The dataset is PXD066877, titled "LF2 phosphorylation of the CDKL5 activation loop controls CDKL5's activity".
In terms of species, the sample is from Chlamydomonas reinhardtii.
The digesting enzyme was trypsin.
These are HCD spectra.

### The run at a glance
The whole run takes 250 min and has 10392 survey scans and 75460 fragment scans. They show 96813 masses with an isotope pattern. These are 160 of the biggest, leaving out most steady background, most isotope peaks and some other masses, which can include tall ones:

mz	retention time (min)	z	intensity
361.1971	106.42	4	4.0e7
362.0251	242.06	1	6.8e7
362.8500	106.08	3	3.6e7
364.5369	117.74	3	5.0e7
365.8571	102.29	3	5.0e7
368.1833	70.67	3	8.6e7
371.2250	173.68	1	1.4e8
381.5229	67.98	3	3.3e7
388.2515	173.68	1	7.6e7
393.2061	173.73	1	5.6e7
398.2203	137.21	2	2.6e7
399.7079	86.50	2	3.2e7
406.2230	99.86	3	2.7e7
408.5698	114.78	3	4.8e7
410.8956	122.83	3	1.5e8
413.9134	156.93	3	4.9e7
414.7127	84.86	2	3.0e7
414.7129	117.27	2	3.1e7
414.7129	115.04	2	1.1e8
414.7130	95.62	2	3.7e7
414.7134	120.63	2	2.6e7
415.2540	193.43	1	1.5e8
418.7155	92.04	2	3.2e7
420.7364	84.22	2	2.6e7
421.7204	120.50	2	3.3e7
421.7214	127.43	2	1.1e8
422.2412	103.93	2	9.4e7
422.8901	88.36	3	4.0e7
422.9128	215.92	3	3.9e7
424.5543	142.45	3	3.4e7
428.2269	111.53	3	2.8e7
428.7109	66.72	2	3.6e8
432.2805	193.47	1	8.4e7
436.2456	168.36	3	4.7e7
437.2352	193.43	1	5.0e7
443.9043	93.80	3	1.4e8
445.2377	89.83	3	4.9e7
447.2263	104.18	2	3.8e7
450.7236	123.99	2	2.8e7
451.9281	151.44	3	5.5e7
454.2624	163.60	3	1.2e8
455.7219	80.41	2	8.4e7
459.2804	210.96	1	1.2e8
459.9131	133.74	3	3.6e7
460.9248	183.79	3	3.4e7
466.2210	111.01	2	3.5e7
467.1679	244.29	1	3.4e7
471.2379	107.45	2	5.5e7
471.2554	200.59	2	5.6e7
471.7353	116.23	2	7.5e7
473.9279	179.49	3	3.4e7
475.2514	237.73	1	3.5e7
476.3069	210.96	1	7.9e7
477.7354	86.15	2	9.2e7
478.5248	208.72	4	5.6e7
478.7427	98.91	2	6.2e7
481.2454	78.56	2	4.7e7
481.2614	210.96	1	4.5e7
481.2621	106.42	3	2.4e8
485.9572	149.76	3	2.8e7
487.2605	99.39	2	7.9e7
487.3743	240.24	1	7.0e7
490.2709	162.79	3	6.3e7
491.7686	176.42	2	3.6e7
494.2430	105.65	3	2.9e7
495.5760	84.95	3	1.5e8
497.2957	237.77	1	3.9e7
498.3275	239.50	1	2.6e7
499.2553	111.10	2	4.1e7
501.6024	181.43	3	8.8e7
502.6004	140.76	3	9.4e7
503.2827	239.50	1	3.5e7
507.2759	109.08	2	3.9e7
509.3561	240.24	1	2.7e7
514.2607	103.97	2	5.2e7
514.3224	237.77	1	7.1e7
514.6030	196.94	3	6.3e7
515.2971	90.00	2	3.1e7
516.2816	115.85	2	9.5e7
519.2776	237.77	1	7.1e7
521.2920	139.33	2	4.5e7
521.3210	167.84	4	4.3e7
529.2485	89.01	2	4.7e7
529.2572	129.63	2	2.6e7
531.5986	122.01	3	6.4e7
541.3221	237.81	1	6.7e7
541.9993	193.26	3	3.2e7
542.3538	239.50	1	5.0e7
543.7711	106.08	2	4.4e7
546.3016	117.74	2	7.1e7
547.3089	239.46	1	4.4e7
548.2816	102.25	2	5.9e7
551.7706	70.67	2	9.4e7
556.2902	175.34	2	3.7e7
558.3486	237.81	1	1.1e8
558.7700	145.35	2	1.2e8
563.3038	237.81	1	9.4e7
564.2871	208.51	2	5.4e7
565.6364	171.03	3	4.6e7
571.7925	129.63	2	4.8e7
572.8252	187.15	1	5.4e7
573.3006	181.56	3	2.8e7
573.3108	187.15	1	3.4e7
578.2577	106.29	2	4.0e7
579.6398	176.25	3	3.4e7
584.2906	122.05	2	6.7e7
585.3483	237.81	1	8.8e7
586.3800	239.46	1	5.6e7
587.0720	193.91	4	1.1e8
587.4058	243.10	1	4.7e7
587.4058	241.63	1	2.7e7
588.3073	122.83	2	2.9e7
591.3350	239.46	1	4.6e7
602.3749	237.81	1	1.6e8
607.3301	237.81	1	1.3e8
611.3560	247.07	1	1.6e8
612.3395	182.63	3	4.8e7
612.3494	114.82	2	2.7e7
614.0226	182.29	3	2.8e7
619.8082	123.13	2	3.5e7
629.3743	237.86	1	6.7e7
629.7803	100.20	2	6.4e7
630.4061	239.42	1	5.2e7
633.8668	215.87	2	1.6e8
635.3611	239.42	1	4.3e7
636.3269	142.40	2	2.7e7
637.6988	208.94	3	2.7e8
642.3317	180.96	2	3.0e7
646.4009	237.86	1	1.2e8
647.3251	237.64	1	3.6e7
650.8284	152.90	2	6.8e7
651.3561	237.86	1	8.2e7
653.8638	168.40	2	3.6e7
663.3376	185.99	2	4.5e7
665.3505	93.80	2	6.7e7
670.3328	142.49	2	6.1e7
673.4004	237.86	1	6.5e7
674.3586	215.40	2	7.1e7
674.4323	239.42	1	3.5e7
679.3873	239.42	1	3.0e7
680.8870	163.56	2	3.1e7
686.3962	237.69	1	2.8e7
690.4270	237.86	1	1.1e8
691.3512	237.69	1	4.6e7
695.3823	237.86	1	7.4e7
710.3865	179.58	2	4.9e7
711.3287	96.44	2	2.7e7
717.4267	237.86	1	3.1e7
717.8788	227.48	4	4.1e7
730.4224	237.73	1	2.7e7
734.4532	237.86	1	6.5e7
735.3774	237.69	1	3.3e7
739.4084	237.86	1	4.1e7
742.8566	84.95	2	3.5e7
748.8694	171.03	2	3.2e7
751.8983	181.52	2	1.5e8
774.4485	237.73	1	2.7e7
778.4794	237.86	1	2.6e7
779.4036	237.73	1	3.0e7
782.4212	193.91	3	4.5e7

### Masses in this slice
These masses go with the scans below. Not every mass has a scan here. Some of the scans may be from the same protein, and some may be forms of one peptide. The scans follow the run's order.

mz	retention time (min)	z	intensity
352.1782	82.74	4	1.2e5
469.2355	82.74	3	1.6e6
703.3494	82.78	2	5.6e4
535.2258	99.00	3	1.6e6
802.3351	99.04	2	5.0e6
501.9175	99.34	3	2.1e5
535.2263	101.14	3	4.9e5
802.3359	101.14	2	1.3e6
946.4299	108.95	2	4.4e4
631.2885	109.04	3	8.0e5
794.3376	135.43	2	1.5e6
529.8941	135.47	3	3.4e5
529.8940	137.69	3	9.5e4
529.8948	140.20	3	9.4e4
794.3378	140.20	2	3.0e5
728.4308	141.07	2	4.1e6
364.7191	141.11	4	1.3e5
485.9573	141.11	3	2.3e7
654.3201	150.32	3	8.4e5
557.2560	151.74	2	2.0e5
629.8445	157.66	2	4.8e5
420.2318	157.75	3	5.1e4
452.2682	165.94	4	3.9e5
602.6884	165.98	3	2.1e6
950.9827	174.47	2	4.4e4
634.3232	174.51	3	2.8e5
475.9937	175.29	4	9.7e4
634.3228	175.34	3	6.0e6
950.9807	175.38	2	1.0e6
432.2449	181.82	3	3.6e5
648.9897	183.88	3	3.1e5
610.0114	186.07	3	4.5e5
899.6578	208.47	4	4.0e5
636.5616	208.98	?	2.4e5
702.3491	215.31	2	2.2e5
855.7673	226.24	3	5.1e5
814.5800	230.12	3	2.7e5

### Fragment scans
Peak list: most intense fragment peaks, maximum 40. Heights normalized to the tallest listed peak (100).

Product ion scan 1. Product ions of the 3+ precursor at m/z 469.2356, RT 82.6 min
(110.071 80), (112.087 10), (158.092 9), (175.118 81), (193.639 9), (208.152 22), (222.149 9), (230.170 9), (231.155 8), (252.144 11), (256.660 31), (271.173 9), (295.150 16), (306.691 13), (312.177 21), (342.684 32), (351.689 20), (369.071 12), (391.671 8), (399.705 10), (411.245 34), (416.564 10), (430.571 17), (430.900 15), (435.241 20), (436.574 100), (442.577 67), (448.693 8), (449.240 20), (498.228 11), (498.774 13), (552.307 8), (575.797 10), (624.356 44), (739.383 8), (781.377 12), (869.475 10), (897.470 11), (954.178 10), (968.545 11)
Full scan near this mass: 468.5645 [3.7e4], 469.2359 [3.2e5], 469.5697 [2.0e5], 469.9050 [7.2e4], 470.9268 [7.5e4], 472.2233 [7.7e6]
First choice: [TMT6plex]-RGS[Phospho]GDGGVVHR (near certain, 99%)
Interpreted peaks: 175.12 [y1]; 312.18 [y2]; 411.25 [y3]; 624.36 [y6]; 739.38 [y7]; 193.64 [b1^2]; 222.15 [b2^2]; 391.67 [b5^2]; 448.69 [b7^2]; 498.23 [b8^2]; 158.09 [y1-NH3]; 295.15 [y2-NH3]; 256.66 [b3-H3PO4^2]; 342.68 [b5-H3PO4^2]; 399.71 [b7-H3PO4^2]; 897.47 [b8-H3PO4]; 449.24 [b8-H3PO4^2]; 498.77 [b9-H3PO4^2]; 436.57 [precursor-H3PO4^3]; 110.07 [immonium H]; 112.09 [immonium R-NH3]; 230.17 [whole tag]

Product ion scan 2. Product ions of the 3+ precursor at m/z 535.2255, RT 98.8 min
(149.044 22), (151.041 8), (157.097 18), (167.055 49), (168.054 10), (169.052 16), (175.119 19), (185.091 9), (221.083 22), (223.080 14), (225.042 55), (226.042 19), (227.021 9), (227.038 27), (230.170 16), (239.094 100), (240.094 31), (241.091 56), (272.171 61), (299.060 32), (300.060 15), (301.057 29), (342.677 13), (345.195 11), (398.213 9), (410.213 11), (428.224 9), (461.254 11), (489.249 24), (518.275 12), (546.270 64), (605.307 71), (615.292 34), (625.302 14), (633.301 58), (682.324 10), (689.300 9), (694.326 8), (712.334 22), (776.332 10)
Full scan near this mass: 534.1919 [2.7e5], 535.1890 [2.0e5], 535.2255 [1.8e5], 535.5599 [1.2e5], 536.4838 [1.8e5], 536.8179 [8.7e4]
First choice: [TMT6plex]-DGSGSPSGGM[Oxidation]SS[Phospho]PR (very likely, 85%); alternatively [TMT6plex]-DGSGSPSGGM[Oxidation]S[Phospho]SPR (long shot, 15%)
Too few site-determining ions to place the modification firmly.
Interpreted peaks (best match): 175.12 [y1]; 272.17 [y2]; 345.20 [b1]; 489.25 [b3]; 546.27 [b4]; 633.30 [b5]; 428.22 [y4-H3PO4]; 689.30 [y7-H3PO4]; 776.33 [y8-H3PO4]; 615.29 [b5-H2O]; 461.25 [a3]; 518.28 [a4]; 605.31 [a5]; 230.17 [whole tag]

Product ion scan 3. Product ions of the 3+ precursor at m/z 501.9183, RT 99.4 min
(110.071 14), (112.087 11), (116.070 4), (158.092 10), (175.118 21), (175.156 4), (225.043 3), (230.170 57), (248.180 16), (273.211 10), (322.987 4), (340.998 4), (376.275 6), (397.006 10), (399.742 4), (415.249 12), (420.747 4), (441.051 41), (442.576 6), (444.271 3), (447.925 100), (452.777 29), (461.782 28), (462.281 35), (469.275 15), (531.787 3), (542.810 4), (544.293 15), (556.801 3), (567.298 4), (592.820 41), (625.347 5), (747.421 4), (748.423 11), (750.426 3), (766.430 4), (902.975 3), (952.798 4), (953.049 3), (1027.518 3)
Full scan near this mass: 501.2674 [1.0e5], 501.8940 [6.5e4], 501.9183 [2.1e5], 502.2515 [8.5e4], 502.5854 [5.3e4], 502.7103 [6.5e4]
First choice: [TMT6plex]-GGAEGGK[TMT6plex]S[Phospho]M[Oxidation]R (very likely, 90%)
Interpreted peaks: 175.12 [y1]; 415.25 [b3]; 544.29 [b4]; 158.09 [y1-NH3]; 748.42 [y4-H3PO4]; 531.79 [y8-H3PO4^2]; 542.81 [b8-H3PO4^2]; 112.09 [immonium R-NH3]; 230.17 [whole tag]

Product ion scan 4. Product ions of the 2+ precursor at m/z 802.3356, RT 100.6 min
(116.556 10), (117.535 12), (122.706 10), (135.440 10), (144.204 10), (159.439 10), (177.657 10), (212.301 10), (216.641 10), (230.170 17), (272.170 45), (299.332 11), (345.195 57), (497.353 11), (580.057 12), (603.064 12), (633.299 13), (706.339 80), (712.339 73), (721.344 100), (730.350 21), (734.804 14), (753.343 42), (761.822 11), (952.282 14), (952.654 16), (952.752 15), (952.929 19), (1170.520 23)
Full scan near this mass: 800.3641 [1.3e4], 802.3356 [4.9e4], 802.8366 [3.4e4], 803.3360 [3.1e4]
Same neutral mass as scan 2, at another charge, but 2 min later. The peaks in common include that scan's b1, b5 and y2.
First choice: [TMT6plex]-DGSGSPSGGM[Oxidation]SS[Phospho]PR (likely, 75%); alternatively [TMT6plex]-DGSGSPSGGM[Oxidation]S[Phospho]SPR (long shot, 5%); alternatively [TMT6plex]-DGSGSPS[Phospho]GGM[Oxidation]SSPR (long shot, 5%)
Too few site-determining ions to place the modification firmly.
Interpreted peaks (best match): 272.17 [y2]; 345.20 [b1]; 633.30 [b5]; 730.35 [b6]; 712.34 [b6-H2O]; 753.34 [precursor-H3PO4^2]; 230.17 [whole tag]

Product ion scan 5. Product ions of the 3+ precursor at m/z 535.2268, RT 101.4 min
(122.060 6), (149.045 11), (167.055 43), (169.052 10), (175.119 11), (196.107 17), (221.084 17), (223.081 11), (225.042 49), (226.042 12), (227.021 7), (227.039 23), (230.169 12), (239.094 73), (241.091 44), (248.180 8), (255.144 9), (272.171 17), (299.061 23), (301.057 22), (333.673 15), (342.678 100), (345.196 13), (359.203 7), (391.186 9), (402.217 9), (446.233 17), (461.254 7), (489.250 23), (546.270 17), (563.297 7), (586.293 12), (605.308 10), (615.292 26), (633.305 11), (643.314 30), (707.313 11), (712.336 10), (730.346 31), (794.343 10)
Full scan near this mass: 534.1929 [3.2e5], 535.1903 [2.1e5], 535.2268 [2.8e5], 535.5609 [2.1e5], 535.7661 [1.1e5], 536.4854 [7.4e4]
The same precursor as scan 2, but 3 min later. A modification may sit on another residue here, which would move the fragments between the two sites. Recurring here: scan 2's b1, b3, b4, y1 and y2.
First choice: [TMT6plex]-DGSGS[Phospho]PSGGM[Oxidation]SSPR (very likely, 85%); alternatively [TMT6plex]-DGSGSPS[Phospho]GGM[Oxidation]SSPR (long shot, 15%)
Too few site-determining ions to place the modification firmly.
Interpreted peaks (best match): 175.12 [y1]; 272.17 [y2]; 359.20 [y3]; 446.23 [y4]; 707.31 [y7]; 794.34 [y8]; 345.20 [b1]; 402.22 [b2]; 489.25 [b3]; 546.27 [b4]; 255.14 [y2-NH3]; 586.29 [y6-CH4SO]; 643.31 [y7-CH4SO]; 730.35 [y8-CH4SO]; 615.29 [b5-H3PO4]; 461.25 [a3]; 230.17 [whole tag]

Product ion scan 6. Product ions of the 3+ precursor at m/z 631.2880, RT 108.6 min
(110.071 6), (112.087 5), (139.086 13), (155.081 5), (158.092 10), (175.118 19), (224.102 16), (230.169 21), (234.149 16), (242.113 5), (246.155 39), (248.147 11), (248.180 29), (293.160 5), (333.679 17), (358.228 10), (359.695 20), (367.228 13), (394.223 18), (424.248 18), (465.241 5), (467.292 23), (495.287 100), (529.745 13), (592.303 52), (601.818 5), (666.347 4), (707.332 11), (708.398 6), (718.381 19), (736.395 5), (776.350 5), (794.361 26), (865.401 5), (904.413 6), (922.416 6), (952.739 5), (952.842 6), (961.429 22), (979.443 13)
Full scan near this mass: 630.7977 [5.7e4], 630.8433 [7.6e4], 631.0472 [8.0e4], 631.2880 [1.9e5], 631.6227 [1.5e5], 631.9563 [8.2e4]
First choice: [TMT6plex]-HGAPGS[Phospho]PGGASDGGTTTR (near certain, 99%)
Interpreted peaks: 175.12 [y1]; 592.30 [y6]; 707.33 [y7]; 794.36 [y8]; 865.40 [y9]; 922.42 [y10]; 979.44 [y11]; 367.23 [b1]; 424.25 [b2]; 495.29 [b3]; 248.15 [b3^2]; 158.09 [y1-NH3]; 776.35 [y8-H2O]; 904.41 [y10-H2O]; 961.43 [y11-H2O]; 529.75 [y12-H2O^2]; 718.38 [b6-H3PO4]; 359.70 [b6-H3PO4^2]; 465.24 [b9-H3PO4^2]; 467.29 [a3]; 155.08 [internal-PG]; 110.07 [immonium H]; 112.09 [immonium R-NH3]; 230.17 [whole tag]

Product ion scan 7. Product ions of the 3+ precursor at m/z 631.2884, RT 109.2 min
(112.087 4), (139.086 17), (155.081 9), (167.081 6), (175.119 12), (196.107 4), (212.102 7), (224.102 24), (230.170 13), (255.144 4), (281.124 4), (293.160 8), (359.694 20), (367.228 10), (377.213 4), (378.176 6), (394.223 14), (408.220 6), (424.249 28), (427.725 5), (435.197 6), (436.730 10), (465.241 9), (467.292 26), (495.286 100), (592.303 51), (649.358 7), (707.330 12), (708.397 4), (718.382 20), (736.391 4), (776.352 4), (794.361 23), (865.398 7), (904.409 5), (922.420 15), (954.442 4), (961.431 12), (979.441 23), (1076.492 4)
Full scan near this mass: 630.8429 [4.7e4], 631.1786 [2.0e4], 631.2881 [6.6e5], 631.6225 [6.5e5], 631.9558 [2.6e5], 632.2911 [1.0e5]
Same precursor as scan 6. The peaks in common include that scan's b3, y1, y6, y7, y8, y9, y10 and y11.
First choice: [TMT6plex]-HGAPGS[Phospho]PGGASDGGTTTR (near certain, 99%)
Interpreted peaks: 175.12 [y1]; 377.21 [y3]; 592.30 [y6]; 707.33 [y7]; 794.36 [y8]; 865.40 [y9]; 922.42 [y10]; 979.44 [y11]; 1076.49 [y12]; 367.23 [b1]; 424.25 [b2]; 495.29 [b3]; 649.36 [b5]; 776.35 [y8-H2O]; 904.41 [y10-H2O]; 961.43 [y11-H2O]; 718.38 [b6-H3PO4]; 359.69 [b6-H3PO4^2]; 408.22 [b7-H3PO4^2]; 436.73 [b8-H3PO4^2]; 465.24 [b9-H3PO4^2]; 467.29 [a3]; 155.08 [internal-PG]; 212.10 [internal-PGG]; 112.09 [immonium R-NH3]; 230.17 [whole tag]

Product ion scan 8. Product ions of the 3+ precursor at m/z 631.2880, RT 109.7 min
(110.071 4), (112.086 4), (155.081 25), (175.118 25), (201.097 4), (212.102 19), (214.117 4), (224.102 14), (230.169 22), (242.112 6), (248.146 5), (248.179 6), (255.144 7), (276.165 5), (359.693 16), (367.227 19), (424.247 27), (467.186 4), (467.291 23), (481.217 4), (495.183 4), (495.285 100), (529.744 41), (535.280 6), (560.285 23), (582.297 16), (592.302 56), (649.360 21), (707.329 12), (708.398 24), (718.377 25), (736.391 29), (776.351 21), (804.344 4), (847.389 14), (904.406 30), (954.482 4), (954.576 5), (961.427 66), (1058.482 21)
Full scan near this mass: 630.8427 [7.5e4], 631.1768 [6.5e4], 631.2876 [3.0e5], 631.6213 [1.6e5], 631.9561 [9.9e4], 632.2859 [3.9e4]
Same precursor as scan 6. A modification may sit on another residue here, which would move the fragments between the two sites. Recurring here: scan 6's b1, b2, b3, b3^2, y1, y6 and y7.
First choice: [TMT6plex]-HGAPGSPGGAS[Phospho]DGGTTTR (near certain, 99%)
Interpreted peaks: 175.12 [y1]; 276.17 [y2]; 535.28 [y5]; 592.30 [y6]; 707.33 [y7]; 367.23 [b1]; 424.25 [b2]; 495.29 [b3]; 248.15 [b3^2]; 649.36 [b5]; 736.39 [b6]; 776.35 [y8-H3PO4]; 847.39 [y9-H3PO4]; 904.41 [y10-H3PO4]; 961.43 [y11-H3PO4]; 481.22 [y11-H3PO4^2]; 1058.48 [y12-H3PO4]; 529.74 [y12-H3PO4^2]; 718.38 [b6-H2O]; 359.69 [b6-H2O^2]; 467.29 [a3]; 708.40 [a6]; 155.08 [internal-PG]; 212.10 [internal-PGG]; 224.10 [internal-PGS-H2O]; 242.11 [internal-PGS]; 110.07 [immonium H]; 112.09 [immonium R-NH3]; 230.17 [whole tag]

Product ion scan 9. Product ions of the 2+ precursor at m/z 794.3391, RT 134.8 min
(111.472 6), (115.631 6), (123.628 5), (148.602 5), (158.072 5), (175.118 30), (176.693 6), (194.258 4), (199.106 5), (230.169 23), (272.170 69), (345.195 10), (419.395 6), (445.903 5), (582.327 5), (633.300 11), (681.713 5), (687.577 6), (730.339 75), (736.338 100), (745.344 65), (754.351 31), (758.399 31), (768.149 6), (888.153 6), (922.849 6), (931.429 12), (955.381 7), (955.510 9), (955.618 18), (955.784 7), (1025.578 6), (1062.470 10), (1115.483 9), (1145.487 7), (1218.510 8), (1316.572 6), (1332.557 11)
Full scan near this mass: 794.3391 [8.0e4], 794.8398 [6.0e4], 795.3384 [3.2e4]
Compared with scan 2, the neutral mass is about 15.99 Da lighter. The peaks in common include that scan's b1, b5, y1 and y2.
First choice: [TMT6plex]-DGSGSPSGGMSS[Phospho]PR (very likely, 85%)
Interpreted peaks: 175.12 [y1]; 272.17 [y2]; 345.20 [b1]; 633.30 [b5]; 931.43 [b9]; 1062.47 [b10]; 1145.49 [y13-H3PO4]; 1218.51 [b12-H3PO4]; 745.34 [precursor-H3PO4^2]; 230.17 [whole tag]

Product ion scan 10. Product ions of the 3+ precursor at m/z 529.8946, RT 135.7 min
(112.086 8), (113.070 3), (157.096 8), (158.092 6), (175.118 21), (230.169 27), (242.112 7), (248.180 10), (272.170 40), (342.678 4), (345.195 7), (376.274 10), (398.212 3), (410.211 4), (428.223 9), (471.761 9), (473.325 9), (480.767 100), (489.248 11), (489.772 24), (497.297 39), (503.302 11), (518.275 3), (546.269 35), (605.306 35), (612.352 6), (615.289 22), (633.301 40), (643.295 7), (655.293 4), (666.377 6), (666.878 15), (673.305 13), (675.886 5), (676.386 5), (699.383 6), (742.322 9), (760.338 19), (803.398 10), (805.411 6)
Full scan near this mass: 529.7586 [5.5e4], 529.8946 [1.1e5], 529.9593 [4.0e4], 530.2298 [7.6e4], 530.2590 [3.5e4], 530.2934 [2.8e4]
The same neutral mass as scan 9, in a different charge state. The peaks in common include that scan's b1, b5, y1 and y2.
First choice: [TMT6plex]-DGSGSPSGGMSS[Phospho]PR (very likely, 85%); alternatively [TMT6plex]-DGSGSPSGGMS[Phospho]SPR (long shot, 15%)
Too few site-determining ions to place the modification firmly.
Interpreted peaks (best match): 175.12 [y1]; 272.17 [y2]; 345.20 [b1]; 489.25 [b3]; 546.27 [b4]; 633.30 [b5]; 158.09 [y1-NH3]; 428.22 [y4-H3PO4]; 673.31 [y7-H3PO4]; 760.34 [y8-H3PO4]; 615.29 [b5-H2O]; 518.28 [a4]; 605.31 [a5]; 242.11 [internal-GSP]; 112.09 [immonium R-NH3]; 230.17 [whole tag]

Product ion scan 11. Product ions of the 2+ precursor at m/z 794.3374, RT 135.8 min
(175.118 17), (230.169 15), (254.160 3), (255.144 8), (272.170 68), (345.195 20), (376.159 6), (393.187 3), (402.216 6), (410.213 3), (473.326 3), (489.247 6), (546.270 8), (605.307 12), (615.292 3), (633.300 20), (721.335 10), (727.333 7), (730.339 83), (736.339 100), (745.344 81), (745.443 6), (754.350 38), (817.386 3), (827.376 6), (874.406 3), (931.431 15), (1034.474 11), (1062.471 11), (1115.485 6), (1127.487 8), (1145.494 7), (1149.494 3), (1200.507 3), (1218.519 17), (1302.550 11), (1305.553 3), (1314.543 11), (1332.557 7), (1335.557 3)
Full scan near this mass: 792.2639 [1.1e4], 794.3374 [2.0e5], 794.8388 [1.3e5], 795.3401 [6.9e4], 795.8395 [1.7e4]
The same neutral mass as scan 10, in a different charge state and at about the same time. Shared peaks include scan 10's b1, b3, b4, b5, y1 and y2.
First choice: [TMT6plex]-DGSGSPSGGMSS[Phospho]PR (near certain, 99%)
Interpreted peaks: 175.12 [y1]; 272.17 [y2]; 345.20 [b1]; 402.22 [b2]; 489.25 [b3]; 546.27 [b4]; 633.30 [b5]; 817.39 [b7]; 874.41 [b8]; 931.43 [b9]; 1062.47 [b10]; 1149.49 [b11]; 254.16 [y2-H2O]; 255.14 [y2-NH3]; 1145.49 [y13-H3PO4]; 615.29 [b5-H2O]; 1218.52 [b12-H3PO4]; 605.31 [a5]; 1034.47 [a10]; 745.34 [precursor-H3PO4^2]; 230.17 [whole tag]

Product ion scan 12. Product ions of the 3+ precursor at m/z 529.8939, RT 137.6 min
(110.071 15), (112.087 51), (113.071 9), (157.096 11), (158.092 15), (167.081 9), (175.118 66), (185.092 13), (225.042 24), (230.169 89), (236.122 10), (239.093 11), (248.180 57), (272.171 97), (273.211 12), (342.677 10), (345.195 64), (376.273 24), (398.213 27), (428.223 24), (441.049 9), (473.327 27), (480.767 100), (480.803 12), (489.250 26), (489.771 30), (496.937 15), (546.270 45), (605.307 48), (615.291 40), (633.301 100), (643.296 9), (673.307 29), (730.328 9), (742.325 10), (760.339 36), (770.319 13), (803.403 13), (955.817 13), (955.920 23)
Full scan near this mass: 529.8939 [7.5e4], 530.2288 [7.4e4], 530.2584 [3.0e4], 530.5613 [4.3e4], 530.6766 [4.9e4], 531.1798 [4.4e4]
Same neutral mass as scan 11, in a different charge state, but 2 min later. The peaks in common include that scan's b1, b3, b4, b5, y1 and y2.
First choice: [TMT6plex]-DGSGSPSGGMSS[Phospho]PR (likely, 80%); alternatively [TMT6plex]-DGSGSPSGGMS[Phospho]SPR (long shot, 15%)
Too few site-determining ions to place the modification firmly.
Interpreted peaks (best match): 175.12 [y1]; 272.17 [y2]; 345.20 [b1]; 489.25 [b3]; 546.27 [b4]; 633.30 [b5]; 158.09 [y1-NH3]; 428.22 [y4-H3PO4]; 673.31 [y7-H3PO4]; 760.34 [y8-H3PO4]; 615.29 [b5-H2O]; 605.31 [a5]; 157.10 [internal-SP-CO]; 167.08 [internal-SP-H2O]; 185.09 [internal-SP]; 112.09 [immonium R-NH3]; 230.17 [whole tag]

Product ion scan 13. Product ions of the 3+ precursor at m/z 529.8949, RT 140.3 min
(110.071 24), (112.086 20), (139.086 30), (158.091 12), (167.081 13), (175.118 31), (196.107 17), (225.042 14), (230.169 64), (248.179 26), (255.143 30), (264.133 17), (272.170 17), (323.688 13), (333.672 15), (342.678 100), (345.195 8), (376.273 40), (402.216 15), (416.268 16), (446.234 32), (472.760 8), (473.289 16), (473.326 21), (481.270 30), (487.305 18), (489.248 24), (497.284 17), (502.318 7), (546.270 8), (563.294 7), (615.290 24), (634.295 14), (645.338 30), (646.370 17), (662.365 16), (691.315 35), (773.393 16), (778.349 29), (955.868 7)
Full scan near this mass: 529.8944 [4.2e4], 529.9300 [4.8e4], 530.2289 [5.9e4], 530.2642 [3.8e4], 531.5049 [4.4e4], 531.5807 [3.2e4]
The same neutral mass as scan 9, in a different charge state, but 5 min later. A modification may sit on another residue here, which would move the fragments between the two sites. The peaks in common include scan 9's b1, y1 and y2.
First choice: [TMT6plex]-DGSGS[Phospho]PSGGMSSPR (near certain, 98%)
Interpreted peaks: 175.12 [y1]; 272.17 [y2]; 446.23 [y4]; 634.30 [y6]; 691.32 [y7]; 778.35 [y8]; 345.20 [b1]; 402.22 [b2]; 489.25 [b3]; 546.27 [b4]; 158.09 [y1-NH3]; 255.14 [y2-NH3]; 615.29 [b5-H3PO4]; 112.09 [immonium R-NH3]; 230.17 [whole tag]

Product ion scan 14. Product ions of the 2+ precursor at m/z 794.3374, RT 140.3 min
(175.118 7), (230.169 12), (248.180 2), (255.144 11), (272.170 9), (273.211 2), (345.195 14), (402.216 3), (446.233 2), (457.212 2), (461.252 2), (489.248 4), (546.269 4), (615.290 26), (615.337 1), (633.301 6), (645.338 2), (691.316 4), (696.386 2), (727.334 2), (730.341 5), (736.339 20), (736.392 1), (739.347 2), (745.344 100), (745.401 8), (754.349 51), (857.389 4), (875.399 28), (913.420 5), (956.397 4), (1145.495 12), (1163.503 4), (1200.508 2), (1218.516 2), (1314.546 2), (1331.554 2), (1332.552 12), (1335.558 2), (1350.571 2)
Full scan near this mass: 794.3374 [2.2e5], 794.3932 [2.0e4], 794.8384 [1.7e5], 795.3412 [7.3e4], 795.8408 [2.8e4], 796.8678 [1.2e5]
The same precursor as scan 11, but 4 min later. A modification may sit on another residue here, which would move the fragments between the two sites. Shared peaks include scan 11's b1, b2, b3, b4, y1 and y2.
First choice: [TMT6plex]-DGSGS[Phospho]PSGGMSSPR (very likely, 85%); alternatively [TMT6plex]-DGSGSPS[Phospho]GGMSSPR (long shot, 15%)
Too few site-determining ions to place the modification firmly.
Interpreted peaks (best match): 175.12 [y1]; 272.17 [y2]; 446.23 [y4]; 691.32 [y7]; 875.40 [y9]; 345.20 [b1]; 402.22 [b2]; 489.25 [b3]; 546.27 [b4]; 255.14 [y2-NH3]; 857.39 [y9-H2O]; 1145.50 [y13-H3PO4]; 615.29 [b5-H3PO4]; 913.42 [b9-H3PO4]; 1218.52 [b12-H3PO4]; 461.25 [a3]; 745.34 [precursor-H3PO4^2]; 230.17 [whole tag]

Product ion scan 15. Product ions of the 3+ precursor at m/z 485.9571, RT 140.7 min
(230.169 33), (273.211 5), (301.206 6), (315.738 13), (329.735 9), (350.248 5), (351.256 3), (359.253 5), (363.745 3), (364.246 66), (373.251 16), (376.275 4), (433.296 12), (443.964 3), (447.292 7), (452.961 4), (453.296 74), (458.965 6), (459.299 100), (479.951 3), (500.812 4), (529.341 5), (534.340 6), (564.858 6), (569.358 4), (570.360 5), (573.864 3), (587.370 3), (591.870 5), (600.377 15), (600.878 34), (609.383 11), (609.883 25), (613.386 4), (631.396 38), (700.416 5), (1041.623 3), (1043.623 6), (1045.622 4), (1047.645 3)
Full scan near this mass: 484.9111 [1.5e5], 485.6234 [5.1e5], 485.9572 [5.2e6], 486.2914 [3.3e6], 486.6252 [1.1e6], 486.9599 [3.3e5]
First choice: [TMT6plex]-AK[TMT6plex]S[Phospho]PTGK[TMT6plex] (near certain, 99%)
Interpreted peaks: 376.28 [y1]; 433.30 [y2]; 534.34 [y3]; 631.40 [y4]; 301.21 [b1]; 329.74 [b2^2]; 613.39 [y4-H2O]; 700.42 [y5-H3PO4]; 529.34 [y6-H3PO4^2]; 364.25 [b3-H3PO4^2]; 273.21 [a1]; 453.30 [precursor-H3PO4^3]; 479.95 [precursor-H2O^3]; 230.17 [whole tag]

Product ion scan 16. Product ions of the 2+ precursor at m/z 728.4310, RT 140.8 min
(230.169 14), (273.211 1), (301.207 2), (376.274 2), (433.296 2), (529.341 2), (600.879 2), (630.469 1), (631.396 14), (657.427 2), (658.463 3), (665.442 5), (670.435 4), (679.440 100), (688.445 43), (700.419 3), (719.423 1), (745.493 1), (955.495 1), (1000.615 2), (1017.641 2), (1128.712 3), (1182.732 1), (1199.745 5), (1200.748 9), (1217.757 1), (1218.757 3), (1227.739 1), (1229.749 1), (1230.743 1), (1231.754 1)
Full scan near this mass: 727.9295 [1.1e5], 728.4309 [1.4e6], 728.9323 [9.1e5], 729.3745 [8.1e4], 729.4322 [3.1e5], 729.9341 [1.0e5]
Same neutral mass as scan 15, in a different charge state and at about the same time. The peaks in common include that scan's b1, y1, y2 and y4.
First choice: [TMT6plex]-AK[TMT6plex]S[Phospho]PTGK[TMT6plex] (very likely, 95%)
Interpreted peaks: 376.27 [y1]; 433.30 [y2]; 631.40 [y4]; 301.21 [b1]; 658.46 [b2]; 700.42 [y5-H3PO4]; 529.34 [y6-H3PO4^2]; 273.21 [a1]; 630.47 [a2]; 679.44 [precursor-H3PO4^2]; 719.42 [precursor-H2O^2]; 230.17 [whole tag]

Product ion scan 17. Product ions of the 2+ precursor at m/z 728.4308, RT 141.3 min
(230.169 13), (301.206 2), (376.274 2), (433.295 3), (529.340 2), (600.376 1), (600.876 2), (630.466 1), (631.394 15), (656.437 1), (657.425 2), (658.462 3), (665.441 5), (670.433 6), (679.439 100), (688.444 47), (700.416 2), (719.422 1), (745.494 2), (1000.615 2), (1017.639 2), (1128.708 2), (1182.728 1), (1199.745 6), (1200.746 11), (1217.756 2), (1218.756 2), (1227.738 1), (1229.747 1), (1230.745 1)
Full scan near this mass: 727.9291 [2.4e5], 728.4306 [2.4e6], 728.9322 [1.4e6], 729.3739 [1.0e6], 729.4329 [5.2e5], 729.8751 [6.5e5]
The same precursor as scan 16. Shared peaks include that scan's b1, b2, y1, y2 and y4.
First choice: [TMT6plex]-AK[TMT6plex]S[Phospho]PTGK[TMT6plex] (very likely, 95%)
Interpreted peaks: 376.27 [y1]; 433.30 [y2]; 631.39 [y4]; 301.21 [b1]; 658.46 [b2]; 700.42 [y5-H3PO4]; 529.34 [y6-H3PO4^2]; 630.47 [a2]; 679.44 [precursor-H3PO4^2]; 719.42 [precursor-H2O^2]; 230.17 [whole tag]

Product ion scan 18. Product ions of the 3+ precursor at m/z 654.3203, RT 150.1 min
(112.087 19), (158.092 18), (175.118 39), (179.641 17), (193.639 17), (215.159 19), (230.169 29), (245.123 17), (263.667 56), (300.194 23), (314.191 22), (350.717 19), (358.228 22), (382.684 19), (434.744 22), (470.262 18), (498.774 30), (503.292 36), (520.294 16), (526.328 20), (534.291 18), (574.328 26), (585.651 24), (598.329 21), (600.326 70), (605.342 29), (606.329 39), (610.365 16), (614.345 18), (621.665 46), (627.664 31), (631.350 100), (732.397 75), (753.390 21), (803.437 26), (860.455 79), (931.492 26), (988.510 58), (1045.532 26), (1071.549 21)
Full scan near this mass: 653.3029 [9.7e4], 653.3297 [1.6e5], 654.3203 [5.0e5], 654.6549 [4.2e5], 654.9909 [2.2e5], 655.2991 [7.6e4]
First choice: [TMT6plex]-RAS[Phospho]TTM[Oxidation]GAGATGAGALSR (very likely, 95%)
Interpreted peaks: 175.12 [y1]; 503.29 [y5]; 574.33 [y6]; 631.35 [y7]; 732.40 [y8]; 803.44 [y9]; 860.46 [y10]; 931.49 [y11]; 988.51 [y12]; 193.64 [b1^2]; 158.09 [y1-NH3]; 245.12 [y2-NH3]; 1071.55 [y13-CH4SO]; 526.33 [b3-H3PO4]; 263.67 [b3-H3PO4^2]; 314.19 [b4-H3PO4^2]; 621.67 [precursor-H3PO4^3]; 112.09 [immonium R-NH3]; 230.17 [whole tag]

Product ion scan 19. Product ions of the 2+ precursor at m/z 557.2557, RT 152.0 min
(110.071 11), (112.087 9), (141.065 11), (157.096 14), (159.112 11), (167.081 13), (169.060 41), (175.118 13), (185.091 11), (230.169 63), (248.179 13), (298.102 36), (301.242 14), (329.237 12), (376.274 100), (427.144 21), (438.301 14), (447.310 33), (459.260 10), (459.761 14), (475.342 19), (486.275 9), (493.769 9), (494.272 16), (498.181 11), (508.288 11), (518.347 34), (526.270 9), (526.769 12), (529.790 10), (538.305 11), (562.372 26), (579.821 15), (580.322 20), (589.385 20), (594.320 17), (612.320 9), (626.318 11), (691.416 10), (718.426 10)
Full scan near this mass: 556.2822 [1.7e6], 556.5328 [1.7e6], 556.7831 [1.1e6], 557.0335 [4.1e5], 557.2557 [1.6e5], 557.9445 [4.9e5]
First choice: [Acetyl]-S[Phospho]GEEAAAK[TMT6plex] (near certain, 99%)
Interpreted peaks: 376.27 [y1]; 447.31 [y2]; 518.35 [y3]; 589.39 [y4]; 718.43 [y5]; 169.06 [b2-H3PO4]; 298.10 [b3-H3PO4]; 427.14 [b4-H3PO4]; 498.18 [b5-H3PO4]; 230.17 [whole tag]

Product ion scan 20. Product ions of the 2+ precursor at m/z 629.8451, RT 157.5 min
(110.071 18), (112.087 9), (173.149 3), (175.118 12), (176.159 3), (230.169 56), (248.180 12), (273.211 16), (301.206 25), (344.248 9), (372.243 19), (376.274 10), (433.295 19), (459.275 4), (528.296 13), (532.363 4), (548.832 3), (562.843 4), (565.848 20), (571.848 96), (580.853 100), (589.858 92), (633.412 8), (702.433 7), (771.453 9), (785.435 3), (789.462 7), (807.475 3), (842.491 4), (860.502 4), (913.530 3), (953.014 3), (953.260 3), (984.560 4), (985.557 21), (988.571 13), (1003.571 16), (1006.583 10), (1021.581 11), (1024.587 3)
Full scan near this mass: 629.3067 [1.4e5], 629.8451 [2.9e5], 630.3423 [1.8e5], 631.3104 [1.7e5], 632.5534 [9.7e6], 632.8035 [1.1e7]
First choice: [TMT6plex]-AASS[Phospho]TVGK[TMT6plex] (near certain, 98%)
Interpreted peaks: 376.27 [y1]; 433.30 [y2]; 532.36 [y3]; 633.41 [y4]; 301.21 [b1]; 372.24 [b2]; 459.28 [b3]; 702.43 [y5-H3PO4]; 789.46 [y6-H3PO4]; 860.50 [y7-H3PO4]; 528.30 [b4-H3PO4]; 785.44 [b7-H3PO4]; 273.21 [a1]; 344.25 [a2]; 580.85 [precursor-H3PO4^2]; 230.17 [whole tag]

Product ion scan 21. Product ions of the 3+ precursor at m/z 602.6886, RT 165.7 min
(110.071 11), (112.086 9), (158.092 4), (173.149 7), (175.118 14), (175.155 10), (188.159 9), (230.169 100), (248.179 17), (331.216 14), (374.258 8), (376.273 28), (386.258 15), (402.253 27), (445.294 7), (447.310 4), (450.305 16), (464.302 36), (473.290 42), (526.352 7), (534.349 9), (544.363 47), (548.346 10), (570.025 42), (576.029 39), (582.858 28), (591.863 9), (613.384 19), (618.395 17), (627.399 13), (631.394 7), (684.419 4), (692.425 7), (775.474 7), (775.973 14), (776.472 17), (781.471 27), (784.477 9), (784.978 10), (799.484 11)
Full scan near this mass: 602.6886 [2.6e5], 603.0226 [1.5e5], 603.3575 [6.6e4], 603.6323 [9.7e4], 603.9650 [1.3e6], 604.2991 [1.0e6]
First choice: [TMT6plex]-TAAPK[TMT6plex]PAS[Phospho]PAK[TMT6plex] (near certain, 99%)
Interpreted peaks: 376.27 [y1]; 447.31 [y2]; 544.36 [y3]; 331.22 [b1]; 402.25 [b2]; 473.29 [b3]; 464.30 [b5^2]; 548.35 [b7^2]; 526.35 [y3-H2O]; 613.38 [y4-H3PO4]; 684.42 [y5-H3PO4]; 781.47 [y6-H3PO4]; 618.40 [y8-H3PO4^2]; 582.86 [b8-H3PO4^2]; 374.26 [a2]; 445.29 [a3]; 570.03 [precursor-H3PO4^3]; 230.17 [whole tag]

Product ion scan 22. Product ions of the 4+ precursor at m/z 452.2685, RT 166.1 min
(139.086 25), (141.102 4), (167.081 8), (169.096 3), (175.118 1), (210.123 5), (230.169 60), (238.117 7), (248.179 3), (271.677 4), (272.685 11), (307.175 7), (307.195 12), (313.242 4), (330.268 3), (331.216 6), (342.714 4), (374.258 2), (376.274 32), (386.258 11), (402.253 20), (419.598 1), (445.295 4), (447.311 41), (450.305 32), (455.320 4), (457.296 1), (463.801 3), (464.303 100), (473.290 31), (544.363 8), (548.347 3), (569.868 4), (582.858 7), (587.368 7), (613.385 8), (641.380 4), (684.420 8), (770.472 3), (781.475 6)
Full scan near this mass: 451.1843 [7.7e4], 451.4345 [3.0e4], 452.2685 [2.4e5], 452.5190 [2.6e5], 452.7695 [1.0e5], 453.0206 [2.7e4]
The same neutral mass as scan 21, in a different charge state and at about the same time. Shared peaks include scan 21's b1, b2, b3, b5^2, b7^2, y1, y2 and y3.
First choice: [TMT6plex]-TAAPK[TMT6plex]PAS[Phospho]PAK[TMT6plex] (near certain, 99%)
Interpreted peaks: 376.27 [y1]; 447.31 [y2]; 544.36 [y3]; 272.69 [y3^2]; 331.22 [b1]; 402.25 [b2]; 473.29 [b3]; 464.30 [b5^2]; 548.35 [b7^2]; 613.39 [y4-H3PO4]; 307.20 [y4-H3PO4^2]; 684.42 [y5-H3PO4]; 342.71 [y5-H3PO4^2]; 781.48 [y6-H3PO4]; 569.87 [y7-H3PO4^2]; 582.86 [b8-H3PO4^2]; 374.26 [a2]; 445.30 [a3]; 141.10 [internal-AP-CO]; 169.10 [internal-AP]; 230.17 [whole tag]

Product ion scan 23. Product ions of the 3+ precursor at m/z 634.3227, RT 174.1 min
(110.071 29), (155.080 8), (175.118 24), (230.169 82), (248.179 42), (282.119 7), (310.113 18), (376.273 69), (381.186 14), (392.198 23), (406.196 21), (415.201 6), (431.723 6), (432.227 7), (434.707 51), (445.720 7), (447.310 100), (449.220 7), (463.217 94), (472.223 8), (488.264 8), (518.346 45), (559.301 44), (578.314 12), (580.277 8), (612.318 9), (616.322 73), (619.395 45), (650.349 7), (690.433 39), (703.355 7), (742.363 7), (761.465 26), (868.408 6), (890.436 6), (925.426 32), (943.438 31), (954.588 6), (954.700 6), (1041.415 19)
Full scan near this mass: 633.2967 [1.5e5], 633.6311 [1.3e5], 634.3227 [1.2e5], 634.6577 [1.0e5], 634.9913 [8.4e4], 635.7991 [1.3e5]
First choice: [TMT6plex]-GGGSAGSS[Phospho]GGGVAATAAK[TMT6plex] (very likely, 95%)
Interpreted peaks: 376.27 [y1]; 447.31 [y2]; 518.35 [y3]; 619.40 [y4]; 690.43 [y5]; 761.47 [y6]; 488.26 [b4]; 559.30 [b5]; 616.32 [b6]; 703.36 [b7]; 1041.42 [b11]; 943.44 [b11-H3PO4]; 230.17 [whole tag]

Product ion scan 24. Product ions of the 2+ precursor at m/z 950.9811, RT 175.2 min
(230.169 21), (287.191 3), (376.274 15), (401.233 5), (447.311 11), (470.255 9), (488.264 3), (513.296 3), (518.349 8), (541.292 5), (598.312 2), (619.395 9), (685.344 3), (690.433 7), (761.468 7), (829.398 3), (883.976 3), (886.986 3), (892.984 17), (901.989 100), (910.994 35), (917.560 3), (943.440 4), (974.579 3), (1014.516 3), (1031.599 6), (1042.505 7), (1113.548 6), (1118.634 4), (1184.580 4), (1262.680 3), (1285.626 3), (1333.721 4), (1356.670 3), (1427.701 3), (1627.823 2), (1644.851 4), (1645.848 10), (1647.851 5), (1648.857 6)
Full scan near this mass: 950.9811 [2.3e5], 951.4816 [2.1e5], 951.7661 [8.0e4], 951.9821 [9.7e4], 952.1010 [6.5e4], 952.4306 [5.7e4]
Same neutral mass as scan 23, at another charge. A modification may sit on another residue here, which would move the fragments between the two sites. The peaks in common include that scan's y1, y2, y3, y4, y5 and y6.
First choice: [TMT6plex]-GGGS[Phospho]AGSSGGGVAATAAK[TMT6plex] (near certain, 98%)
Interpreted peaks: 376.27 [y1]; 447.31 [y2]; 518.35 [y3]; 619.40 [y4]; 690.43 [y5]; 761.47 [y6]; 917.56 [y8]; 974.58 [y9]; 1031.60 [y10]; 1118.63 [y11]; 1262.68 [y13]; 1333.72 [y14]; 287.19 [b1]; 401.23 [b3]; 470.26 [b4-H3PO4]; 541.29 [b5-H3PO4]; 598.31 [b6-H3PO4]; 685.34 [b7-H3PO4]; 829.40 [b9-H3PO4]; 943.44 [b11-H3PO4]; 1042.51 [b12-H3PO4]; 1113.55 [b13-H3PO4]; 1184.58 [b14-H3PO4]; 1285.63 [b15-H3PO4]; 1356.67 [b16-H3PO4]; 1427.70 [b17-H3PO4]; 901.99 [precursor-H3PO4^2]; 230.17 [whole tag]

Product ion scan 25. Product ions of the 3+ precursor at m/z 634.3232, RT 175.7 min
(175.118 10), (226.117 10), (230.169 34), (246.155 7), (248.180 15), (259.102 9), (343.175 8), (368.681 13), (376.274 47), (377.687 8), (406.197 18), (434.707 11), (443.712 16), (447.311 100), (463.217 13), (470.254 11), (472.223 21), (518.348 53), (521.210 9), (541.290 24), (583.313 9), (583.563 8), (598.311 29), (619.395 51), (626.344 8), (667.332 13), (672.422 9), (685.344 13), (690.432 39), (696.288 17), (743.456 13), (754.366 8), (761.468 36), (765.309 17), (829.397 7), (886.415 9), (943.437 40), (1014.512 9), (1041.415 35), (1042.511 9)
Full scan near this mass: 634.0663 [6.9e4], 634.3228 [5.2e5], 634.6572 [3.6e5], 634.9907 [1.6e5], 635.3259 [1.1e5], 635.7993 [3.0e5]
Same neutral mass as scan 24, in a different charge state. Recurring here: scan 24's y1, y2, y3, y4, y5 and y6.
First choice: [TMT6plex]-GGGS[Phospho]AGSSGGGVAATAAK[TMT6plex] (near certain, 99%)
Interpreted peaks: 376.27 [y1]; 447.31 [y2]; 518.35 [y3]; 619.40 [y4]; 690.43 [y5]; 761.47 [y6]; 696.29 [b6]; 1041.42 [b11]; 672.42 [y5-H2O]; 743.46 [y6-H2O]; 470.25 [b4-H3PO4]; 541.29 [b5-H3PO4]; 598.31 [b6-H3PO4]; 685.34 [b7-H3PO4]; 765.31 [b7-H2O]; 829.40 [b9-H3PO4]; 886.42 [b10-H3PO4]; 943.44 [b11-H3PO4]; 1042.51 [b12-H3PO4]; 259.10 [internal-SGGG]; 230.17 [whole tag]

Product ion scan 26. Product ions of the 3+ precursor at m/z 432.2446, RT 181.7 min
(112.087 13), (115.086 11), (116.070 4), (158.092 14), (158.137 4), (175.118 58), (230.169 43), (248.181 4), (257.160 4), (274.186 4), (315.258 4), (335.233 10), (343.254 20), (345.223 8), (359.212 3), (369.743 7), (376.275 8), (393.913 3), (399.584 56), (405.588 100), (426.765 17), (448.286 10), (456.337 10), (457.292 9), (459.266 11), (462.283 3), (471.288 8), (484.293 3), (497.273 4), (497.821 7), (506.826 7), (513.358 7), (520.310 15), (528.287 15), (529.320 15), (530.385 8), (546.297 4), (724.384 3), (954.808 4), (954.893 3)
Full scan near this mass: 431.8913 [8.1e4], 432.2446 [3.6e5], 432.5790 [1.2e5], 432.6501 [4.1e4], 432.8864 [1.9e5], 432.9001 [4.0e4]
First choice: [TMT6plex]-LLGRS[Phospho]NAVR (toss-up, 50%); alternatively [TMT6plex]-ILGRS[Phospho]NAVR (toss-up, 50%)
These differ only by I and L, which have the same mass.
Interpreted peaks (best match): 175.12 [y1]; 274.19 [y2]; 345.22 [y3]; 459.27 [y4]; 343.25 [b1]; 456.34 [b2]; 513.36 [b3]; 335.23 [b4^2]; 158.09 [y1-NH3]; 257.16 [y2-NH3]; 528.29 [y5-H3PO4]; 369.74 [b5-H3PO4^2]; 426.77 [b6-H3PO4^2]; 462.28 [b7-H3PO4^2]; 315.26 [a1]; 399.58 [precursor-H3PO4^3]; 112.09 [immonium R-NH3]; 230.17 [whole tag]

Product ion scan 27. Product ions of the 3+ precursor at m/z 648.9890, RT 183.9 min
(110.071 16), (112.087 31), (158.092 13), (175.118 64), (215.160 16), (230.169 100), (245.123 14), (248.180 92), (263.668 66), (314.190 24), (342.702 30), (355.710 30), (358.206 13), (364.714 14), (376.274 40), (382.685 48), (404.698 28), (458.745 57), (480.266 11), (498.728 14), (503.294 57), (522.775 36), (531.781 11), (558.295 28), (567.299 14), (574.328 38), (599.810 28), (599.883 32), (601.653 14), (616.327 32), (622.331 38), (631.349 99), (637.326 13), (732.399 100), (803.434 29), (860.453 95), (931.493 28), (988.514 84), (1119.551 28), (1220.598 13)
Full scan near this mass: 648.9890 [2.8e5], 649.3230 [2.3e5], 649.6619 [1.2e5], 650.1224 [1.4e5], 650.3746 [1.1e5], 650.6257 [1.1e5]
Compared with scan 18, the neutral mass is about 15.99 Da lighter. Recurring here: that scan's y5, y6, y7, y8, y9, y10, y11 and y12.
First choice: [TMT6plex]-RAS[Phospho]TTMGAGATGAGALSR (very likely, 95%)
Interpreted peaks: 175.12 [y1]; 503.29 [y5]; 574.33 [y6]; 631.35 [y7]; 732.40 [y8]; 803.43 [y9]; 860.45 [y10]; 931.49 [y11]; 988.51 [y12]; 1119.55 [y13]; 1220.60 [y14]; 158.09 [y1-NH3]; 245.12 [y2-NH3]; 358.21 [y3-NH3]; 263.67 [b3-H3PO4^2]; 314.19 [b4-H3PO4^2]; 364.71 [b5-H3PO4^2]; 404.70 [b5-H2O^2]; 458.75 [b7-H3PO4^2]; 498.73 [b7-H2O^2]; 522.78 [b9-H3PO4^2]; 558.30 [b10-H3PO4^2]; 637.33 [b12-H3PO4^2]; 616.33 [precursor-H3PO4^3]; 112.09 [immonium R-NH3]; 230.17 [whole tag]

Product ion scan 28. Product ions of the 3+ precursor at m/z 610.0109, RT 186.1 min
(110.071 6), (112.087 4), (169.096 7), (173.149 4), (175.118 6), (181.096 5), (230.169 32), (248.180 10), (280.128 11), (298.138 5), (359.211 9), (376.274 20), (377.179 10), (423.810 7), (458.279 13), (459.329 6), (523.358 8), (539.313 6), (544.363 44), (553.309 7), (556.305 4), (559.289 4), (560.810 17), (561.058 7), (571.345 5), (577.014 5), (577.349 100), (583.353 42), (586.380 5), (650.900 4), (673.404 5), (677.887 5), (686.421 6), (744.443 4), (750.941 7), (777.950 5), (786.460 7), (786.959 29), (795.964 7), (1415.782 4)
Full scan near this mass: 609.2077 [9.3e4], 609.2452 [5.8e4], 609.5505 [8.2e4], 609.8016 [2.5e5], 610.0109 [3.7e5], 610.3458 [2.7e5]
First choice: [TMT6plex]-EAEGS[Phospho]GAALK[TMT6plex]K[TMT6plex] (near certain, 99%)
Interpreted peaks: 376.27 [y1]; 423.81 [y3^2]; 459.33 [y4^2]; 523.36 [y6^2]; 359.21 [b1]; 559.29 [b3]; 586.38 [y8-H3PO4^2]; 650.90 [y9-H3PO4^2]; 686.42 [y10-H3PO4^2]; 677.89 [b10-H3PO4^2]; 577.35 [precursor-H3PO4^3]; 230.17 [whole tag]

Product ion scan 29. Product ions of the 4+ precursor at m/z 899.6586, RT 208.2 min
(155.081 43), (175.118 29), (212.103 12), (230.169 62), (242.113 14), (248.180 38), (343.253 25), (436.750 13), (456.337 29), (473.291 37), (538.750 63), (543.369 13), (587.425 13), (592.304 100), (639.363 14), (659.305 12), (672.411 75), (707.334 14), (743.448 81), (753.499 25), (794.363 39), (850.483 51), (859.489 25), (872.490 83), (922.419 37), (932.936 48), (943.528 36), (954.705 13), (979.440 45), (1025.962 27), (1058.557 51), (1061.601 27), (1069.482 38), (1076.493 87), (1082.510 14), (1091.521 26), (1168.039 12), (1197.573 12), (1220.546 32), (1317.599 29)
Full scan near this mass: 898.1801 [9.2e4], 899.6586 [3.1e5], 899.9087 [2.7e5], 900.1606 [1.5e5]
Compared with scan 7, the neutral mass is about 1703.76 Da heavier. Shared peaks include scan 7's y1, y6, y7, y8, y10, y11 and y12.
First choice: [TMT6plex]-LISEAEADSNTSADGS[Phospho]RHGAPGSPGGASDGGTTTR (very likely, 95%)
Interpreted peaks: 175.12 [y1]; 592.30 [y6]; 707.33 [y7]; 794.36 [y8]; 922.42 [y10]; 979.44 [y11]; 1076.49 [y12]; 538.75 [y12^2]; 1220.55 [y14]; 1317.60 [y15]; 659.31 [y15^2]; 343.25 [b1]; 456.34 [b2]; 543.37 [b3]; 672.41 [b4]; 743.45 [b5]; 872.49 [b6]; 943.53 [b7]; 1058.56 [b8]; 932.94 [y21-H3PO4^2]; 1025.96 [y23-H3PO4^2]; 1069.48 [y24-H3PO4^2]; 155.08 [internal-PG]; 212.10 [internal-PGG]; 242.11 [internal-PGS]; 230.17 [whole tag]

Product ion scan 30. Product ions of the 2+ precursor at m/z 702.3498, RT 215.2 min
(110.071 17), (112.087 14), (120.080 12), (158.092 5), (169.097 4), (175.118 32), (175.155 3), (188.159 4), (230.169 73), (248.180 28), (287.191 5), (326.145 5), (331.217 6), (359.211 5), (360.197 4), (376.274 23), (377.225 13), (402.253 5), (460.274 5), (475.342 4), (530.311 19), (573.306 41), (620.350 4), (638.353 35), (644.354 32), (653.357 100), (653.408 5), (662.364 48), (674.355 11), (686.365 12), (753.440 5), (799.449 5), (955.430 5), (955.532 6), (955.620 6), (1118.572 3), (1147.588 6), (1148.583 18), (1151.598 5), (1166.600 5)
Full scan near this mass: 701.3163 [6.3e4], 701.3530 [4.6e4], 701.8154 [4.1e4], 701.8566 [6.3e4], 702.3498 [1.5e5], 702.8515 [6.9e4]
First choice: [TMT6plex]-TAQSS[Phospho]IFGQR (toss-up, 50%); alternatively [TMT6plex]-TAQS[Phospho]SIFGQR (long shot, 35%)
Too few site-determining ions to place the modification firmly.
Interpreted peaks (best match): 175.12 [y1]; 360.20 [y3]; 620.35 [y5]; 331.22 [b1]; 402.25 [b2]; 530.31 [b3]; 158.09 [y1-NH3]; 686.37 [b5-H3PO4]; 799.45 [b6-H3PO4]; 653.36 [precursor-H3PO4^2]; 112.09 [immonium R-NH3]; 120.08 [immonium F]; 230.17 [whole tag]

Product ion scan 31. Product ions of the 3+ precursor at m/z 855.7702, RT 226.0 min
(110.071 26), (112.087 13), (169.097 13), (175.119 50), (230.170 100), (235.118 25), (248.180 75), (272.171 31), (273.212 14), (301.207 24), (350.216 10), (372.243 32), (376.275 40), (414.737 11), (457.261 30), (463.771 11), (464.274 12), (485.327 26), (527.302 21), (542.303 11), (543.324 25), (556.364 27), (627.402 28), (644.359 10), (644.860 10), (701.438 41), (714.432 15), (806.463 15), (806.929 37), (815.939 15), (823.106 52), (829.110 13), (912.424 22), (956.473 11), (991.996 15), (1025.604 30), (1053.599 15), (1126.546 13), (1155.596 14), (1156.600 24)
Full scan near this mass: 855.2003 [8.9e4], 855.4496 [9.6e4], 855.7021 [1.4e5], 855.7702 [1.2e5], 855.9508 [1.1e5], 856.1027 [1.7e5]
First choice: [TMT6plex]-AALAASAS[Phospho]TAGAGLGEEERPVTAR (toss-up, 60%); alternatively [TMT6plex]-AALAASAST[Phospho]AGAGLGEEERPVTAR (long shot, 25%); alternatively [TMT6plex]-AALAAS[Phospho]ASTAGAGLGEEERPVTAR (long shot, 5%)
Too few site-determining ions to place the modification firmly.
Interpreted peaks (best match): 175.12 [y1]; 543.32 [y5]; 350.22 [y6^2]; 414.74 [y7^2]; 301.21 [b1]; 372.24 [b2]; 485.33 [b3]; 556.36 [b4]; 627.40 [b5]; 714.43 [b6]; 1126.55 [y10-NH3]; 956.47 [y20-H3PO4^2]; 992.00 [y21-H3PO4^2]; 273.21 [a1]; 823.11 [precursor-H3PO4^3]; 112.09 [immonium R-NH3]; 230.17 [whole tag]

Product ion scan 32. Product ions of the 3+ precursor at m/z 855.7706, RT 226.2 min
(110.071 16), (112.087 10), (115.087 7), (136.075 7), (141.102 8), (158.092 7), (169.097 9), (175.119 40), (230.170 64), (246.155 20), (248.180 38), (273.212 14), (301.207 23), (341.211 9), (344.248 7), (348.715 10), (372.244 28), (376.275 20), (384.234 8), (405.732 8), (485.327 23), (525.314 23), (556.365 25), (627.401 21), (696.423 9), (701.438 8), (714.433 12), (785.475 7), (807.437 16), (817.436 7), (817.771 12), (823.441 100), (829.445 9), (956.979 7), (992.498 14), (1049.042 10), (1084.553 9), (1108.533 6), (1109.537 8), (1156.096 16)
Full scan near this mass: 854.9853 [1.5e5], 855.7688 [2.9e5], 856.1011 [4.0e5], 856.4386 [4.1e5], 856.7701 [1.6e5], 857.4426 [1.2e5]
First choice: [TMT6plex]-AALAASASTAGAGLGEEERPVT[Phospho]AR (very likely, 95%)
Interpreted peaks: 175.12 [y1]; 246.16 [y2]; 301.21 [b1]; 372.24 [b2]; 485.33 [b3]; 556.37 [b4]; 627.40 [b5]; 714.43 [b6]; 785.48 [b7]; 158.09 [y1-NH3]; 525.31 [y5-H3PO4]; 341.21 [y6-H3PO4^2]; 405.73 [y7-H3PO4^2]; 696.42 [b6-H2O]; 273.21 [a1]; 344.25 [a2]; 112.09 [immonium R-NH3]; 230.17 [whole tag]

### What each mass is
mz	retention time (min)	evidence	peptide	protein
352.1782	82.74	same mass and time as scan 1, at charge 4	[TMT6plex]-RGS[Phospho]GDGGVVHR	a variant or close relative of PAS domain-containing protein (A0A2K3DGK9)
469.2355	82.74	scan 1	[TMT6plex]-RGS[Phospho]GDGGVVHR	a variant or close relative of PAS domain-containing protein (A0A2K3DGK9)
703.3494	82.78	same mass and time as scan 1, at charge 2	[TMT6plex]-RGS[Phospho]GDGGVVHR	a variant or close relative of PAS domain-containing protein (A0A2K3DGK9)
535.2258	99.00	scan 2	[TMT6plex]-DGSGSPSGGM[Oxidation]SS[Phospho]PR (site uncertain)	PAS domain-containing protein (A0A2K3DGK9)
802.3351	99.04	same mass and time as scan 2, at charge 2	[TMT6plex]-DGSGSPSGGM[Oxidation]SS[Phospho]PR (site uncertain)	PAS domain-containing protein (A0A2K3DGK9)
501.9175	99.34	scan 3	[TMT6plex]-GGAEGGK[TMT6plex]S[Phospho]M[Oxidation]R	PAS domain-containing protein (A0A2K3DGK9)
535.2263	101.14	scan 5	[TMT6plex]-DGSGS[Phospho]PSGGM[Oxidation]SSPR (site uncertain)	PAS domain-containing protein (A0A2K3DGK9)
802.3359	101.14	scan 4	[TMT6plex]-DGSGSPSGGM[Oxidation]SS[Phospho]PR (site uncertain)	PAS domain-containing protein (A0A2K3DGK9)
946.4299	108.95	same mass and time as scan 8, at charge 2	[TMT6plex]-HGAPGSPGGAS[Phospho]DGGTTTR	PAS domain-containing protein (A0A2K3DGK9)
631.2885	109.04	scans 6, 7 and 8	[TMT6plex]-HGAPGS[Phospho]PGGASDGGTTTR	PAS domain-containing protein (A0A2K3DGK9)
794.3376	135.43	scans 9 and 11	[TMT6plex]-DGSGSPSGGMSS[Phospho]PR	PAS domain-containing protein (A0A2K3DGK9)
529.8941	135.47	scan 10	[TMT6plex]-DGSGSPSGGMSS[Phospho]PR (site uncertain)	PAS domain-containing protein (A0A2K3DGK9)
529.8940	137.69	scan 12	[TMT6plex]-DGSGSPSGGMSS[Phospho]PR (site uncertain)	PAS domain-containing protein (A0A2K3DGK9)
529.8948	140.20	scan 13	[TMT6plex]-DGSGS[Phospho]PSGGMSSPR	PAS domain-containing protein (A0A2K3DGK9)
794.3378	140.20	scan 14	[TMT6plex]-DGSGS[Phospho]PSGGMSSPR (site uncertain)	PAS domain-containing protein (A0A2K3DGK9)
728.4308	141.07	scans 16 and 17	[TMT6plex]-AK[TMT6plex]S[Phospho]PTGK[TMT6plex]	CFAP54
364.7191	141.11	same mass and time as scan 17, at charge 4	[TMT6plex]-AK[TMT6plex]S[Phospho]PTGK[TMT6plex]	CFAP54
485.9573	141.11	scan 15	[TMT6plex]-AK[TMT6plex]S[Phospho]PTGK[TMT6plex]	CFAP54
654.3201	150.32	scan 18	[TMT6plex]-RAS[Phospho]TTM[Oxidation]GAGATGAGALSR	PAS domain-containing protein (A0A2K3DGK9)
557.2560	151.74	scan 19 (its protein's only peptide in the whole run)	[Acetyl]-S[Phospho]GEEAAAK[TMT6plex]	Uncharacterized protein (A8HVN9) (rests on one peptide)
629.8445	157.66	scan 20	[TMT6plex]-AASS[Phospho]TVGK[TMT6plex]	PAS domain-containing protein (A0A2K3DGK9)
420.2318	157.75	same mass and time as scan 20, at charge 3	[TMT6plex]-AASS[Phospho]TVGK[TMT6plex]	PAS domain-containing protein (A0A2K3DGK9)
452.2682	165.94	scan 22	[TMT6plex]-TAAPK[TMT6plex]PAS[Phospho]PAK[TMT6plex]	CFAP54
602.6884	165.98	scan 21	[TMT6plex]-TAAPK[TMT6plex]PAS[Phospho]PAK[TMT6plex]	CFAP54
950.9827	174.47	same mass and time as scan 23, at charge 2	[TMT6plex]-GGGSAGSS[Phospho]GGGVAATAAK[TMT6plex]	CFAP54
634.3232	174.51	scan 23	[TMT6plex]-GGGSAGSS[Phospho]GGGVAATAAK[TMT6plex]	CFAP54
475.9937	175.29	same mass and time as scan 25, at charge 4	[TMT6plex]-GGGS[Phospho]AGSSGGGVAATAAK[TMT6plex]	CFAP54
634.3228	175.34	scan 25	[TMT6plex]-GGGS[Phospho]AGSSGGGVAATAAK[TMT6plex]	CFAP54
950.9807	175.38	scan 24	[TMT6plex]-GGGS[Phospho]AGSSGGGVAATAAK[TMT6plex]	CFAP54
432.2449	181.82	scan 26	[TMT6plex]-LLGRS[Phospho]NAVR (I or L uncertain)	PAS domain-containing protein (A0A2K3DGK9)
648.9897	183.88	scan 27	[TMT6plex]-RAS[Phospho]TTMGAGATGAGALSR	PAS domain-containing protein (A0A2K3DGK9)
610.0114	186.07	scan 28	[TMT6plex]-EAEGS[Phospho]GAALK[TMT6plex]K[TMT6plex]	PAS domain-containing protein (A0A2K3DGK9)
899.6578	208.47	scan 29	[TMT6plex]-LISEAEADSNTSADGS[Phospho]RHGAPGSPGGASDGGTTTR	PAS domain-containing protein (A0A2K3DGK9)
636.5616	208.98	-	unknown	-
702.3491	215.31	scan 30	[TMT6plex]-TAQSS[Phospho]IFGQR (site uncertain)	CFAP54
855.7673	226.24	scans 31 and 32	[TMT6plex]-AALAASASTAGAGLGEEERPVT[Phospho]AR	CFAP54
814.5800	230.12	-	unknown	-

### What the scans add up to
- Scans 1, 2, 3, 4, 5, 6, 7, 8, 9, 10, 11, 12, 13, 14, 18, 20, 26, 27, 28 and 29: 9 peptides of PAS domain-containing protein (CHLRE_08g362050v5, A0A2K3DGK9) or of its close relatives.
- Scans 15, 16, 17, 21, 22, 23, 24, 25, 30, 31 and 32: 5 peptides of Cilia- and flagella-associated protein 54 (CFAP54, A8J666). These scans cover residues 807-816, 1638-1661, 2179-2189, 2264-2270 and 2647-2664 of its 3081 residues.